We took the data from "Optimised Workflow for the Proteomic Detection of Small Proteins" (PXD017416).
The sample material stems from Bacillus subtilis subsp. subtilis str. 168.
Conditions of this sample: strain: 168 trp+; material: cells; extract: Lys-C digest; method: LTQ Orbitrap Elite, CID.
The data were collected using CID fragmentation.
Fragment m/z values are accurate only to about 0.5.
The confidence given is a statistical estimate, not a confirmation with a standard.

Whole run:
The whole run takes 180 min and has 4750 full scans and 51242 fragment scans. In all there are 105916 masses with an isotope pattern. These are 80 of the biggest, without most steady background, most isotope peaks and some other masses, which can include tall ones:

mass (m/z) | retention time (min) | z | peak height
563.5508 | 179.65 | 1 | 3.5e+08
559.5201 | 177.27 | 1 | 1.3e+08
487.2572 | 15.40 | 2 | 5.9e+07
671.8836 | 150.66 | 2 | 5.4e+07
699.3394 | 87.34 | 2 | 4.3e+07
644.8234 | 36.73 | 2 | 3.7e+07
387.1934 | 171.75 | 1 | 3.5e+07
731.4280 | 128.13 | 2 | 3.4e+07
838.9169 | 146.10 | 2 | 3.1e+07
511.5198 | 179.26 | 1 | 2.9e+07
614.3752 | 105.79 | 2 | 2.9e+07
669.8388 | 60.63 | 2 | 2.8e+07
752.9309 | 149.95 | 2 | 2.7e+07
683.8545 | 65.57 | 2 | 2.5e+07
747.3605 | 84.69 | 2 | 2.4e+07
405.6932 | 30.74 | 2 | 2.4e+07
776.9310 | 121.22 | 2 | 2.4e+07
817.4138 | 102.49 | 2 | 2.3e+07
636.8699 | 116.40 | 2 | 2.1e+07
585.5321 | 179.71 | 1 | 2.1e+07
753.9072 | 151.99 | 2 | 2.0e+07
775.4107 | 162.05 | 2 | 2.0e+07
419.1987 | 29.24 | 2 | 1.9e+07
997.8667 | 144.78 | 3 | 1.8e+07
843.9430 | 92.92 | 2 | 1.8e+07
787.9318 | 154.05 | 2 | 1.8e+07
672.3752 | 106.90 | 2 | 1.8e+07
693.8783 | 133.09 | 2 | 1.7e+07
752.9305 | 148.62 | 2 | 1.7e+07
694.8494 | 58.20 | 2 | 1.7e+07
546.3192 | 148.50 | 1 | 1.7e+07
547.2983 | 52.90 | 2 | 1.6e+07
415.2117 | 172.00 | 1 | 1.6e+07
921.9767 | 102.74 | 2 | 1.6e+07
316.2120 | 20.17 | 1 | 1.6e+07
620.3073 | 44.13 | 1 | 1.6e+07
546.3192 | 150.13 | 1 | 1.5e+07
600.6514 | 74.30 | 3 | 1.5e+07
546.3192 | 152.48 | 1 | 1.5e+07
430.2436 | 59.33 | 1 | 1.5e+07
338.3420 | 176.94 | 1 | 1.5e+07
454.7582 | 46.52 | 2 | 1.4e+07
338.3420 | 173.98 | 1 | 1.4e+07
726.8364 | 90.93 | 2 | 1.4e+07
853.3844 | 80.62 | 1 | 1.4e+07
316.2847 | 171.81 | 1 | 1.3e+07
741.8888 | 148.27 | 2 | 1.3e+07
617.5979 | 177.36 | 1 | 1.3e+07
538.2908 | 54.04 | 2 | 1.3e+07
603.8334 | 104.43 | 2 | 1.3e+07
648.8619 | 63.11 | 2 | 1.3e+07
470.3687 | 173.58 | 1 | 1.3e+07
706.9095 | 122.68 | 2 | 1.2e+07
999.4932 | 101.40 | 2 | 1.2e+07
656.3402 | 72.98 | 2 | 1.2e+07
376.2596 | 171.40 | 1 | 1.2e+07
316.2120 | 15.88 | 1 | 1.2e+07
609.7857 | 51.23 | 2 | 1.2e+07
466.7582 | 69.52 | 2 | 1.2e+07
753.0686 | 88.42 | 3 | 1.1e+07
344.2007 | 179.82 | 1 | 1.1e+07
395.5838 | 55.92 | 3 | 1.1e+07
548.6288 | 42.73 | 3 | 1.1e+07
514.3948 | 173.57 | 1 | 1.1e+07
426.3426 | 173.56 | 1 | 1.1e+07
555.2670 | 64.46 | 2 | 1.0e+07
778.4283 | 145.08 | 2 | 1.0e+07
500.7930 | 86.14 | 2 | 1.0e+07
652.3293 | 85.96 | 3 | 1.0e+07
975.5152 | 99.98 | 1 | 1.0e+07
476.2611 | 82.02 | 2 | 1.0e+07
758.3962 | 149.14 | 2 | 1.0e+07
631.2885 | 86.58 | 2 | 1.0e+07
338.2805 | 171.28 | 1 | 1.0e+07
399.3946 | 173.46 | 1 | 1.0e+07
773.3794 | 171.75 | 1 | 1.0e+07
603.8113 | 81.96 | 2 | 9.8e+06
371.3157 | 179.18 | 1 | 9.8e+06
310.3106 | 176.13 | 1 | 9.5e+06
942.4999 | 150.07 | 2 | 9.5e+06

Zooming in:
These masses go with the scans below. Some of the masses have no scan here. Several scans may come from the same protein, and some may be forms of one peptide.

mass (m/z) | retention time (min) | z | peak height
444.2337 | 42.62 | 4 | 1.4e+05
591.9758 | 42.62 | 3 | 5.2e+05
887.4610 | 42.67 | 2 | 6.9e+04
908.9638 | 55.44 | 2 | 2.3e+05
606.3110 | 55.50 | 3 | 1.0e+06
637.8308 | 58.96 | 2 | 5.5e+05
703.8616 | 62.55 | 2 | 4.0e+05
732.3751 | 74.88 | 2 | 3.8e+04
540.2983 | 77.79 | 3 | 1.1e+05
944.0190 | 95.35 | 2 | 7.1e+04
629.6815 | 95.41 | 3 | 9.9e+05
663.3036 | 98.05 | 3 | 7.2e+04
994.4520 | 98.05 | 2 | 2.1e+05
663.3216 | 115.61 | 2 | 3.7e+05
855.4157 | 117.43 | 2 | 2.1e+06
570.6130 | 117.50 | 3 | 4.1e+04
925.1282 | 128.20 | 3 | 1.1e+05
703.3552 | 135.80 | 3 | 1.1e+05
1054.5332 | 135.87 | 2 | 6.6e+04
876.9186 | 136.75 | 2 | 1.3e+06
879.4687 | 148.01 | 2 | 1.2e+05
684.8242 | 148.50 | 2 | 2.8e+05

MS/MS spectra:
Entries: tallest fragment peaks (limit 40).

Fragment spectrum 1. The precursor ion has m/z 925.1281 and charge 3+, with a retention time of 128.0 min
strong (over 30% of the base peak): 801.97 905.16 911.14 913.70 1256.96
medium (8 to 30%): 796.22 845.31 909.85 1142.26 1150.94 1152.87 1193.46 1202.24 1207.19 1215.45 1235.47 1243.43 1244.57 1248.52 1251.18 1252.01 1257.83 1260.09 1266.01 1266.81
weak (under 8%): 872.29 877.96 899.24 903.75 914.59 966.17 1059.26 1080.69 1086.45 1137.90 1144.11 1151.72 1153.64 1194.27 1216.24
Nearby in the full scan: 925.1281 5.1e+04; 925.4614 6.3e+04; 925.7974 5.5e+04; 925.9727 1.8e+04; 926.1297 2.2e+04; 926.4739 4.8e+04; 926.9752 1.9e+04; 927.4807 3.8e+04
Top hit: [+43.0058]-VLDVNENEERISLSMRELEETPK, probability 0.35
Peak identities:
- 801.97: y(20) 3+
- 845.31: y(7) or y(14) 2+
- 909.85: y(15) 2+
- 1150.94: b(19) 2+
- 1152.87: y(19) 2+
- 1202.24: y(20) 2+
- 1215.45: b(20) 2+
- 1260.09: y(21) 2+
- 1266.01: b(21) 2+

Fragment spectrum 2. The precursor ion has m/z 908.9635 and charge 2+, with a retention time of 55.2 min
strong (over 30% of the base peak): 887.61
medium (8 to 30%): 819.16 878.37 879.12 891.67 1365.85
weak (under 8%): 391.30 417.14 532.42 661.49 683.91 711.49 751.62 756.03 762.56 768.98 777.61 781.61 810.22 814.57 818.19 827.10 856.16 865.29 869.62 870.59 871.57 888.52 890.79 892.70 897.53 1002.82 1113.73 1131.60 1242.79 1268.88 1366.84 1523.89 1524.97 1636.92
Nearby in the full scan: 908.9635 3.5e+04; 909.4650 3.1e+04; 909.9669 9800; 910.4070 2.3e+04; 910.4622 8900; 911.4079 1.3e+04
Top hit: [+43.0058]-HIGTPHEVLEEGQTVK, probability 0.90
Peak identities:
- 532.42: y(5)
- 661.49: y(6)
- 810.22: y(15)-H2O 2+
- 819.16: y(15) 2+
- 897.53: b(8)-NH3
- 1113.73: y(10)-H2O
- 1131.60: y(10)
- 1268.88: y(11)
- 1365.85: y(12)
- 1366.84: y(12) isotope
- 1523.89: y(14)
- 1524.97: y(14) isotope
- 1636.92: y(15)

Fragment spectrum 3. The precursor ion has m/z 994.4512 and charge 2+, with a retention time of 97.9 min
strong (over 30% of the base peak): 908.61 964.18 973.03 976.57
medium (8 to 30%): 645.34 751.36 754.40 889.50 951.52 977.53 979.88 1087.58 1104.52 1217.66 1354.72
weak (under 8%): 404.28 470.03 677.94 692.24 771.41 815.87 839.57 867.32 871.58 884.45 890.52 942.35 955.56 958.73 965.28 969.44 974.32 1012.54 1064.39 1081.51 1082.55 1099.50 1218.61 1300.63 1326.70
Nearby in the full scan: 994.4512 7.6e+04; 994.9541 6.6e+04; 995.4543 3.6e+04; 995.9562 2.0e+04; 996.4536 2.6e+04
Top hit: [+43.0058]-EGQEFHLQSPFGPSPC[+57.0215]K, probability 0.85
Peak identities:
- 404.28: y(3)
- 645.34: y(6)
- 677.94: y(12) 2+
- 751.36: y(13) 2+
- 754.40: b(6)-NH3
- 771.41: b(6)
- 815.87: y(14) 2+
- 867.32: b(7)-NH3
- 884.45: b(7)
- 889.50: y(8)
- 890.52: y(8) isotope
- 908.61: y(16) 2+
- 976.57: y(9)
- 977.53: y(9) isotope
- 1012.54: b(8)
- 1081.51: b(9)-H2O
- 1082.55: b(9)-NH3
- 1087.58: y(10)-NH3
- 1099.50: b(9)
- 1104.52: y(10)
- 1217.66: y(11)
- 1218.61: y(11) isotope
- 1326.70: b(11)-NH3
- 1354.72: y(12)

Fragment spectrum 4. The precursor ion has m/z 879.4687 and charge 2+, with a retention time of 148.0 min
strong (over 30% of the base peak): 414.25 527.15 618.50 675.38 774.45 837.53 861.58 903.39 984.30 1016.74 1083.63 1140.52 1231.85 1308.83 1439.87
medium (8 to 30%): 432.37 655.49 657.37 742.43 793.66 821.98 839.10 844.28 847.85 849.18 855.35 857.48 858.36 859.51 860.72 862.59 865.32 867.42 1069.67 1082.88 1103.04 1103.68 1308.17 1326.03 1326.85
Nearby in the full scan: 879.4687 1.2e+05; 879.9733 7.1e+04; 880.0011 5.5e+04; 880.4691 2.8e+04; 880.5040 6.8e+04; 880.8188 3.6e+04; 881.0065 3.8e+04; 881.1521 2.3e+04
Top hit: [+43.0058]-QELLQSLEVGSVLDGK, probability 0.90
Peak identities:
- 414.25: b(3)
- 432.37: y(4)
- 527.15: b(4)
- 618.50: y(6)
- 655.49: b(5)
- 657.37: y(7)-H2O
- 675.38: y(7)
- 742.43: b(6)
- 774.45: y(8)
- 837.53: b(7)-H2O
- 855.35: b(7)
- 903.39: y(9)
- 984.30: b(8)
- 1016.74: y(10)
- 1083.63: b(9)
- 1103.68: y(11)
- 1140.52: b(10)
- 1231.85: y(12)
- 1308.83: b(12)-H2O
- 1326.85: b(12) or y(13)-H2O
- 1439.87: b(13)

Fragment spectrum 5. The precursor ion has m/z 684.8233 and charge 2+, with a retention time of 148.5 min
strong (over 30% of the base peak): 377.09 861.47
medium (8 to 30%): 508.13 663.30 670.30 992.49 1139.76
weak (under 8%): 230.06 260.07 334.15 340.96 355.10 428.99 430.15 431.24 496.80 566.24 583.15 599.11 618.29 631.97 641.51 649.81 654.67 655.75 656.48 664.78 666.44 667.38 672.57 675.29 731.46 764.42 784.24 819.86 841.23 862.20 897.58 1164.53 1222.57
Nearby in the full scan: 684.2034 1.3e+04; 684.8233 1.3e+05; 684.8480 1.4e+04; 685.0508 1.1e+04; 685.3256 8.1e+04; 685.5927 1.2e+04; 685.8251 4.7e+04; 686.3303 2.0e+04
Top hit: [+43.0058]-WFMPNDFQLK, probability 0.90
Peak identities:
- 230.06: b(1)
- 260.07: y(2)
- 377.09: b(2)
- 431.24: y(7) 2+
- 496.80: y(8) 2+
- 508.13: b(3)
- 764.42: y(6)
- 861.47: y(7)
- 992.49: y(8)
- 1139.76: y(9)
- 1222.57: b(9)

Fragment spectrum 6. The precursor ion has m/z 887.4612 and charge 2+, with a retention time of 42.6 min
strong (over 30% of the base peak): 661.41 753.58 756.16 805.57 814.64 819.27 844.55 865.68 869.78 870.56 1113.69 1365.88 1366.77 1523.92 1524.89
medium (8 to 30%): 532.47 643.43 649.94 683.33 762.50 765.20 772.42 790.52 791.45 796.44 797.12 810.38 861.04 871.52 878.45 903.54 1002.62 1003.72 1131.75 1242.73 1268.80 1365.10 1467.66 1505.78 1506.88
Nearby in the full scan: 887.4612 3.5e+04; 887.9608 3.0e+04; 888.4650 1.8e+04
Relative to scan 2, this peptide measures about 43.00 Da lighter. Recurring here: that scan's y(5), y(6), y(10), y(11), y(12), y(14) and y(15) 2+.
Top hit: HIGTPHEVLEEGQTVK, probability 0.99
Peak identities:
- 532.47: y(5)
- 643.43: b(6)
- 661.41: y(6)
- 762.50: y(14) 2+
- 765.20: b(14) 2+
- 772.42: b(7)
- 790.52: y(7)
- 814.64: b(15) 2+
- 819.27: y(15) 2+
- 878.45: parent-H2O 2+
- 903.54: y(8)
- 1002.62: y(9)
- 1003.72: y(9) isotope
- 1113.69: b(10)
- 1131.75: y(10)
- 1242.73: b(11)
- 1268.80: y(11)
- 1365.88: y(12)
- 1366.77: y(12) isotope
- 1505.78: y(14)-H2O
- 1523.92: y(14)
- 1524.89: y(14) isotope

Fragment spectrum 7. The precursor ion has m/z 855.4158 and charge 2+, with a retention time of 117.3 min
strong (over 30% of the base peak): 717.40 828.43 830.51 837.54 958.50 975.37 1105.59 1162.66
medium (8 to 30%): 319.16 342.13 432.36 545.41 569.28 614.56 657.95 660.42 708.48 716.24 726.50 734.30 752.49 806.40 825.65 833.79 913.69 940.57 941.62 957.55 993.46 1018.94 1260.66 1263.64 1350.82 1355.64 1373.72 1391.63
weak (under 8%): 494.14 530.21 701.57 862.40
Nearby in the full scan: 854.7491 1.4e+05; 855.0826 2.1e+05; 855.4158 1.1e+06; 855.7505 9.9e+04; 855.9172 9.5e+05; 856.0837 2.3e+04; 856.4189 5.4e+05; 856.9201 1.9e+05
Top hit: EETSTGFQLGDLIGDK, probability 0.99
Peak identities:
- 319.16: y(3)
- 342.13: b(3)-H2O
- 432.36: y(4)
- 530.21: b(5)-H2O
- 545.41: y(5)
- 660.42: y(6)
- 717.40: y(7)
- 726.50: y(14) 2+
- 734.30: b(7)-H2O
- 752.49: b(7)
- 830.51: y(8)
- 862.40: b(8)-H2O
- 940.57: y(9)-H2O
- 958.50: y(9)
- 975.37: b(9)-H2O
- 993.46: b(9)
- 1105.59: y(10)
- 1162.66: y(11)
- 1260.66: b(12)-H2O
- 1263.64: y(12)
- 1350.82: y(13)
- 1373.72: b(13)-H2O
- 1391.63: b(13)

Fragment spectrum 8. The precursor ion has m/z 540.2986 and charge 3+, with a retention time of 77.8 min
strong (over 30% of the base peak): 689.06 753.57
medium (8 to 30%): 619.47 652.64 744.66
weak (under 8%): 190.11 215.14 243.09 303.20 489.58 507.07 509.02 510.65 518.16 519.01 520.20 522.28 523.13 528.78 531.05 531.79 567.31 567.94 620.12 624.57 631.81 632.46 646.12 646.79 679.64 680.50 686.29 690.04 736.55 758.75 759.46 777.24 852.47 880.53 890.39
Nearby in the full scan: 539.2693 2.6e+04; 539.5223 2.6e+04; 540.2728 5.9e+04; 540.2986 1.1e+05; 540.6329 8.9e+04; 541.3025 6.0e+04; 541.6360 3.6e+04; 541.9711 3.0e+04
Top hit: IENELRESQFLLK, probability 0.99
Peak identities:
- 215.14: a(2)
- 243.09: b(2)
- 567.31: y(9) 2+
- 631.81: y(10) 2+
- 689.06: y(11) 2+
- 744.66: y(12)-H2O 2+
- 753.57: y(12) 2+

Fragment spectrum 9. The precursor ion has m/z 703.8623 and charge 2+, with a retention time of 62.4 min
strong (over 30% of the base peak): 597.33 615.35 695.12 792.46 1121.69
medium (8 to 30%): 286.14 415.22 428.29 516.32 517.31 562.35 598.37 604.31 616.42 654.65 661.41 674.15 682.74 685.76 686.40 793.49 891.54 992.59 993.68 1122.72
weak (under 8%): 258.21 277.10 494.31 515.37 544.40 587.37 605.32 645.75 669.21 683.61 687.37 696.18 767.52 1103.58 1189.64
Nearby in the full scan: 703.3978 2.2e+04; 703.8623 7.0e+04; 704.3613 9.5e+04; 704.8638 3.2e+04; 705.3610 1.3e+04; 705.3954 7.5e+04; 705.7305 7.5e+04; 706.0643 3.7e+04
Top hit: VWETVSTSEGIAK, probability 0.99
Peak identities:
- 258.21: a(2)
- 286.14: b(2)
- 415.22: b(3)
- 516.32: b(4)
- 517.31: y(5)
- 597.33: b(5)-H2O
- 598.37: b(5)-H2O isotope
- 604.31: y(6)
- 605.32: y(6) isotope
- 615.35: b(5)
- 616.42: b(5) isotope
- 654.65: y(12) 2+
- 695.12: parent-H2O 2+
- 792.46: y(8)
- 793.49: y(8) isotope
- 891.54: y(9)
- 992.59: y(10)
- 993.68: y(10) isotope
- 1103.58: y(11)-H2O
- 1121.69: y(11)
- 1122.72: y(11) isotope
- 1189.64: b(11)

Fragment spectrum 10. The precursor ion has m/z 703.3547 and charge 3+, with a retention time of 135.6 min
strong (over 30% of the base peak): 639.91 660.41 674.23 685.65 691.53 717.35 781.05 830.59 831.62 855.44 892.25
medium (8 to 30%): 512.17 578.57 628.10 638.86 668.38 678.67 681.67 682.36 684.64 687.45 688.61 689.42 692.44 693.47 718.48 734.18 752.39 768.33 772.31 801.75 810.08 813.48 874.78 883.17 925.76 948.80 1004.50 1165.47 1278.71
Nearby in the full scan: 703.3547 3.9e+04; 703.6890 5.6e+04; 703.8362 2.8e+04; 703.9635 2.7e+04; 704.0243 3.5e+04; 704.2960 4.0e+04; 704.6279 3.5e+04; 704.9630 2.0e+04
Relative to scan 7, this peptide measures about 398.23 Da heavier. Recurring here: scan 7's b(7). Shifted by that mass, divided by the ion's charge: scan 7's y(3) to 717.35 (y(6) here), y(4) to 830.59 (y(7) here), y(14) 2+ to 925.76 (y(17) 2+ here).
Top hit: EETSTGFQLGDLIGDK[+43.0058]LNK, probability 0.85
Peak identities:
- 639.91: b(12) 2+
- 660.41: y(5)
- 687.45: b(13)-H2O 2+
- 717.35: y(6)
- 718.48: y(6) isotope
- 752.39: b(7)
- 781.05: y(14) 2+
- 813.48: y(7)-NH3
- 830.59: y(7)
- 831.62: y(15) 2+
- 925.76: y(17) 2+
- 1165.47: b(11)
- 1278.71: b(12)

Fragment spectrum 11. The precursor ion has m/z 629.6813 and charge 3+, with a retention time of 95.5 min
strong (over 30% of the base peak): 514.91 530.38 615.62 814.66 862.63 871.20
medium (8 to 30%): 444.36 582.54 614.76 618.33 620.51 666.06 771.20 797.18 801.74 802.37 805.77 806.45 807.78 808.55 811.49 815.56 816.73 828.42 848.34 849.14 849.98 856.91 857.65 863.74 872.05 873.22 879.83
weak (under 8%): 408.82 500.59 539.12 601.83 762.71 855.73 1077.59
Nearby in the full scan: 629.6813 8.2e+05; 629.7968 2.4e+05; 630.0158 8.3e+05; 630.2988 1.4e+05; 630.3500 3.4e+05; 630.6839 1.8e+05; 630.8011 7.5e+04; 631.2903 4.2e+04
Top hit: [+43.0058]-VLSVDRDNERISLSIK, probability 0.90
Peak identities:
- 408.82: y(7) 2+
- 444.36: y(11) 3+
- 530.38: y(9) 2+
- 582.54: y(15) 3+
- 614.76: b(10) 2+
- 666.06: y(11) 2+
- 771.20: b(13) 2+
- 811.49: b(7)-NH3
- 814.66: b(14) 2+
- 816.73: y(14) 2+ or y(7)
- 828.42: b(7)
- 871.20: b(15) 2+
- 873.22: y(15) 2+

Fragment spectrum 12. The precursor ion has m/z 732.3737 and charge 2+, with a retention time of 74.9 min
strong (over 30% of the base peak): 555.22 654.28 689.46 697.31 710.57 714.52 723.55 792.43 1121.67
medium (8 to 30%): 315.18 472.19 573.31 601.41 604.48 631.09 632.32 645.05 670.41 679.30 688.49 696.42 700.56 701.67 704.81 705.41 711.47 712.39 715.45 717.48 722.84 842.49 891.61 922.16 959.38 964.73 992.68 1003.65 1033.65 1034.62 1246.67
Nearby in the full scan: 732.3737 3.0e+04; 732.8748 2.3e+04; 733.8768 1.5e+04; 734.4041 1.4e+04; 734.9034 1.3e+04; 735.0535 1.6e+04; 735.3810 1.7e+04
Compared with scan 9, the neutral mass is about 57.02 Da heavier. The peaks in common include scan 9's y(6), y(8), y(9), y(10) and y(11). Moved by the same mass: that scan's b(3) to 472.19, b(4) to 573.31, b(11) to 1246.67.
Top hit: [+57.0215]-VWETVSTSEGIAK, probability 0.70
Peak identities:
- 315.18: a(2)
- 472.19: b(3)
- 573.31: b(4)
- 604.48: y(6)
- 654.28: y(12) 2+ or b(5)-H2O
- 688.49: y(7)-NH3
- 705.41: y(7)
- 723.55: parent-H2O 2+
- 792.43: y(8)
- 842.49: b(7)-H2O
- 891.61: y(9)
- 992.68: y(10)
- 1121.67: y(11)
- 1246.67: b(11)

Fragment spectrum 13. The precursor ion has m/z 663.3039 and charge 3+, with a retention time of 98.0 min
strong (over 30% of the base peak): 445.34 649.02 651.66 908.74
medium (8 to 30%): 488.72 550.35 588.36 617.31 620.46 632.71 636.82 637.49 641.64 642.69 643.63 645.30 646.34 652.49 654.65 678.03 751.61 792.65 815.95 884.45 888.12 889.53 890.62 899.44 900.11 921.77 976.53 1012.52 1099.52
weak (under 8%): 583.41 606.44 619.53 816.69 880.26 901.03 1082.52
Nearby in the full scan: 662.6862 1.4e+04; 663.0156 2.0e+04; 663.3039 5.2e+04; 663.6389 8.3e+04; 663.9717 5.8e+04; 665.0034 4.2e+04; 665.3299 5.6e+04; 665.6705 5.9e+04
The same neutral mass as scan 3, in a different charge state and at about the same time. The peaks in common include that scan's b(9), y(6), y(8), y(9), y(12) 2+, y(13) 2+, y(14) 2+ and y(16) 2+.
Top hit: [+43.0058]-EGQEFHLQSPFGPSPC[+57.0215]K, probability 0.85
Peak identities:
- 445.34: y(8) 2+
- 488.72: y(9) 2+
- 550.35: b(9) 2+
- 588.36: y(5)
- 617.31: b(5)-NH3
- 645.30: y(6)
- 678.03: y(12) 2+
- 751.61: y(13) 2+
- 815.95: y(14) 2+
- 880.26: y(15) 2+
- 884.45: b(7)
- 889.53: y(8)
- 890.62: y(8) isotope
- 908.74: y(16) 2+
- 921.77: b(16) 2+
- 976.53: y(9)
- 1012.52: b(8)
- 1082.52: b(9)-NH3
- 1099.52: b(9)

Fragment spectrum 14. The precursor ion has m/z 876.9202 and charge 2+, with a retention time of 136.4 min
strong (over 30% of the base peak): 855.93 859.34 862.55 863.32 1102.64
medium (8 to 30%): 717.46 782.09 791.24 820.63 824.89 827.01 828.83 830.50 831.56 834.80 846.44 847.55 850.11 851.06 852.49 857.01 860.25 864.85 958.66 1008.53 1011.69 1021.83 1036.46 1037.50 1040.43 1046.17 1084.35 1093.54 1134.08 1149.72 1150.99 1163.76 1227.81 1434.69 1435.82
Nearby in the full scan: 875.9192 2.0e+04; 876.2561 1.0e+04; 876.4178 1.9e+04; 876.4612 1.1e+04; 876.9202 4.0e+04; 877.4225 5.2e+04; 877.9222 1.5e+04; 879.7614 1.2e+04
Top hit: [+43.0058]-EETSTGFQLGDLIGDK, probability 0.35
Peak identities:
- 717.46: y(7)
- 830.50: y(8)
- 958.66: y(9)
- 1036.46: b(9)
- 1093.54: b(10)
- 1434.69: b(13)

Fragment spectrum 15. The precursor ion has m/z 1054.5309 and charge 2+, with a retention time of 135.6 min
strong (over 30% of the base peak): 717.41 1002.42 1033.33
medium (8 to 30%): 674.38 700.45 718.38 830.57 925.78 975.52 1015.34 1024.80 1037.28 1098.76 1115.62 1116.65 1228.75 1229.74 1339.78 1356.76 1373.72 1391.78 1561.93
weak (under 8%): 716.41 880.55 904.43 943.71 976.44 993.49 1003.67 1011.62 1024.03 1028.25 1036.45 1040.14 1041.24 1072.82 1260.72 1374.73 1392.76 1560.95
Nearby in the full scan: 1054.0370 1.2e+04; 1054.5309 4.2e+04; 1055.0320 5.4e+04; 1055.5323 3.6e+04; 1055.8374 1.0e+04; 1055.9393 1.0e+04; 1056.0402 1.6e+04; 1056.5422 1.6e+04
Top hit: EETSTGFQLGDLIGDK[+43.0058]LNK, probability 0.40
Peak identities:
- 700.45: y(6)-NH3
- 717.41: y(6)
- 718.38: y(6) isotope
- 830.57: y(7)
- 880.55: b(8)
- 925.78: y(17) 2+
- 943.71: y(8)
- 975.52: b(9)-H2O
- 993.49: b(9)
- 1115.62: y(10)
- 1116.65: y(10) isotope
- 1228.75: y(11)
- 1229.74: y(11) isotope
- 1260.72: b(12)-H2O
- 1339.78: y(12)-NH3
- 1356.76: y(12)
- 1373.72: b(13)-H2O
- 1391.78: b(13)
- 1392.76: b(13) isotope
- 1560.95: y(14)

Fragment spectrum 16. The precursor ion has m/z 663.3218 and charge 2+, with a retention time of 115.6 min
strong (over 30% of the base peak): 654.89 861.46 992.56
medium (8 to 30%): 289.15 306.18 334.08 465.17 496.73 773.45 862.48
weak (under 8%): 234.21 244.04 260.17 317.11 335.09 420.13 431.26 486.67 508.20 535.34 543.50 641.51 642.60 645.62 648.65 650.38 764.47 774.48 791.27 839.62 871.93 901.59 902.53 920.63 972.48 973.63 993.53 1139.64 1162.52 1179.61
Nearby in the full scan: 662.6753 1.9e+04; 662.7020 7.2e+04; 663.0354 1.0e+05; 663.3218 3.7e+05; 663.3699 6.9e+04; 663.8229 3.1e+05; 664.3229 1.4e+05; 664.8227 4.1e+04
Compared with scan 5, this peptide measures about 43.00 Da lighter. Recurring here: scan 5's y(2), y(6), y(7), y(7) 2+, y(8), y(8) 2+ and y(9). Moved by the same mass: scan 5's b(2) to 334.08, b(3) to 465.17, b(9) to 1179.61.
Top hit: WFMPNDFQLK, probability 0.99
Peak identities:
- 260.17: y(2)
- 306.18: a(2)
- 334.08: b(2)
- 431.26: y(7) 2+
- 465.17: b(3)
- 496.73: y(8) 2+
- 535.34: y(4)
- 650.38: y(5)
- 764.47: y(6)
- 773.45: b(6)-H2O
- 774.48: b(6)-H2O isotope
- 791.27: b(6)
- 861.46: y(7)
- 862.48: y(7) isotope
- 992.56: y(8)
- 993.53: y(8) isotope
- 1139.64: y(9)
- 1162.52: b(9)-NH3
- 1179.61: b(9)

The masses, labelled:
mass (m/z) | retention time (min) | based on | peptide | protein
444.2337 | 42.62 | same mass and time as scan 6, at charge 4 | HIGTPHEVLEEGQTVK | ypfD
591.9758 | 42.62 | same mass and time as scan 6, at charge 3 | HIGTPHEVLEEGQTVK | ypfD
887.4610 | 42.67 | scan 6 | HIGTPHEVLEEGQTVK | ypfD
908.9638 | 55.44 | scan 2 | [+43.0058]-HIGTPHEVLEEGQTVK | ypfD
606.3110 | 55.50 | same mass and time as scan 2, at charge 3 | [+43.0058]-HIGTPHEVLEEGQTVK | ypfD
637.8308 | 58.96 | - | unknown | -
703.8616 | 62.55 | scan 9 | VWETVSTSEGIAK | yndB
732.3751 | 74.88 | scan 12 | [+57.0215]-VWETVSTSEGIAK (uncertain) | yndB, if the peptide is right
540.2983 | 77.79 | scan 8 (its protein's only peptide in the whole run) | IENELRESQFLLK | yvyE (rests on one peptide)
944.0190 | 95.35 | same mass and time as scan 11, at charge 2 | [+43.0058]-VLSVDRDNERISLSIK | ypfD
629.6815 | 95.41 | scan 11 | [+43.0058]-VLSVDRDNERISLSIK | ypfD
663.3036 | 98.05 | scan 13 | [+43.0058]-EGQEFHLQSPFGPSPC[+57.0215]K | yndB
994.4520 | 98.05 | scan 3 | [+43.0058]-EGQEFHLQSPFGPSPC[+57.0215]K | yndB
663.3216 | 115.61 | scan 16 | WFMPNDFQLK | yndB
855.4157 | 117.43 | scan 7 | EETSTGFQLGDLIGDK | ypfD
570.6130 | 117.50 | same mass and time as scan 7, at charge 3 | EETSTGFQLGDLIGDK | ypfD
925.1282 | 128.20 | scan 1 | [+43.0058]-VLDVNENEERISLSMRELEETPK (only a guess) | ypfD, if the peptide is right
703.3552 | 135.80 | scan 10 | EETSTGFQLGDLIGDK[+43.0058]LNK | ypfD
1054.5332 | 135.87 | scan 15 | EETSTGFQLGDLIGDK[+43.0058]LNK (only a guess) | ypfD, if the peptide is right
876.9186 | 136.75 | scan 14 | [+43.0058]-EETSTGFQLGDLIGDK (only a guess) | ypfD, if the peptide is right
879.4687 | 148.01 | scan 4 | [+43.0058]-QELLQSLEVGSVLDGK | ypfD
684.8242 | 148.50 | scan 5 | [+43.0058]-WFMPNDFQLK | yndB

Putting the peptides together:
- Scans 2, 4, 6, 7, 10 and 11: 5 peptides of Small ribosomal subunit protein bS1 homolog (ypfD, P38494). These scans cover residues 179-194, 241-256, 309-324 and 362-380 of its 382 residues. Scans 1, 14 and 15 may belong here too.
- Scans 3, 5, 9, 13 and 16: 3 peptides of Uncharacterized protein YndB (yndB, O31806). These scans cover residues 25-64 of its 144 residues. Scan 12 may belong here too.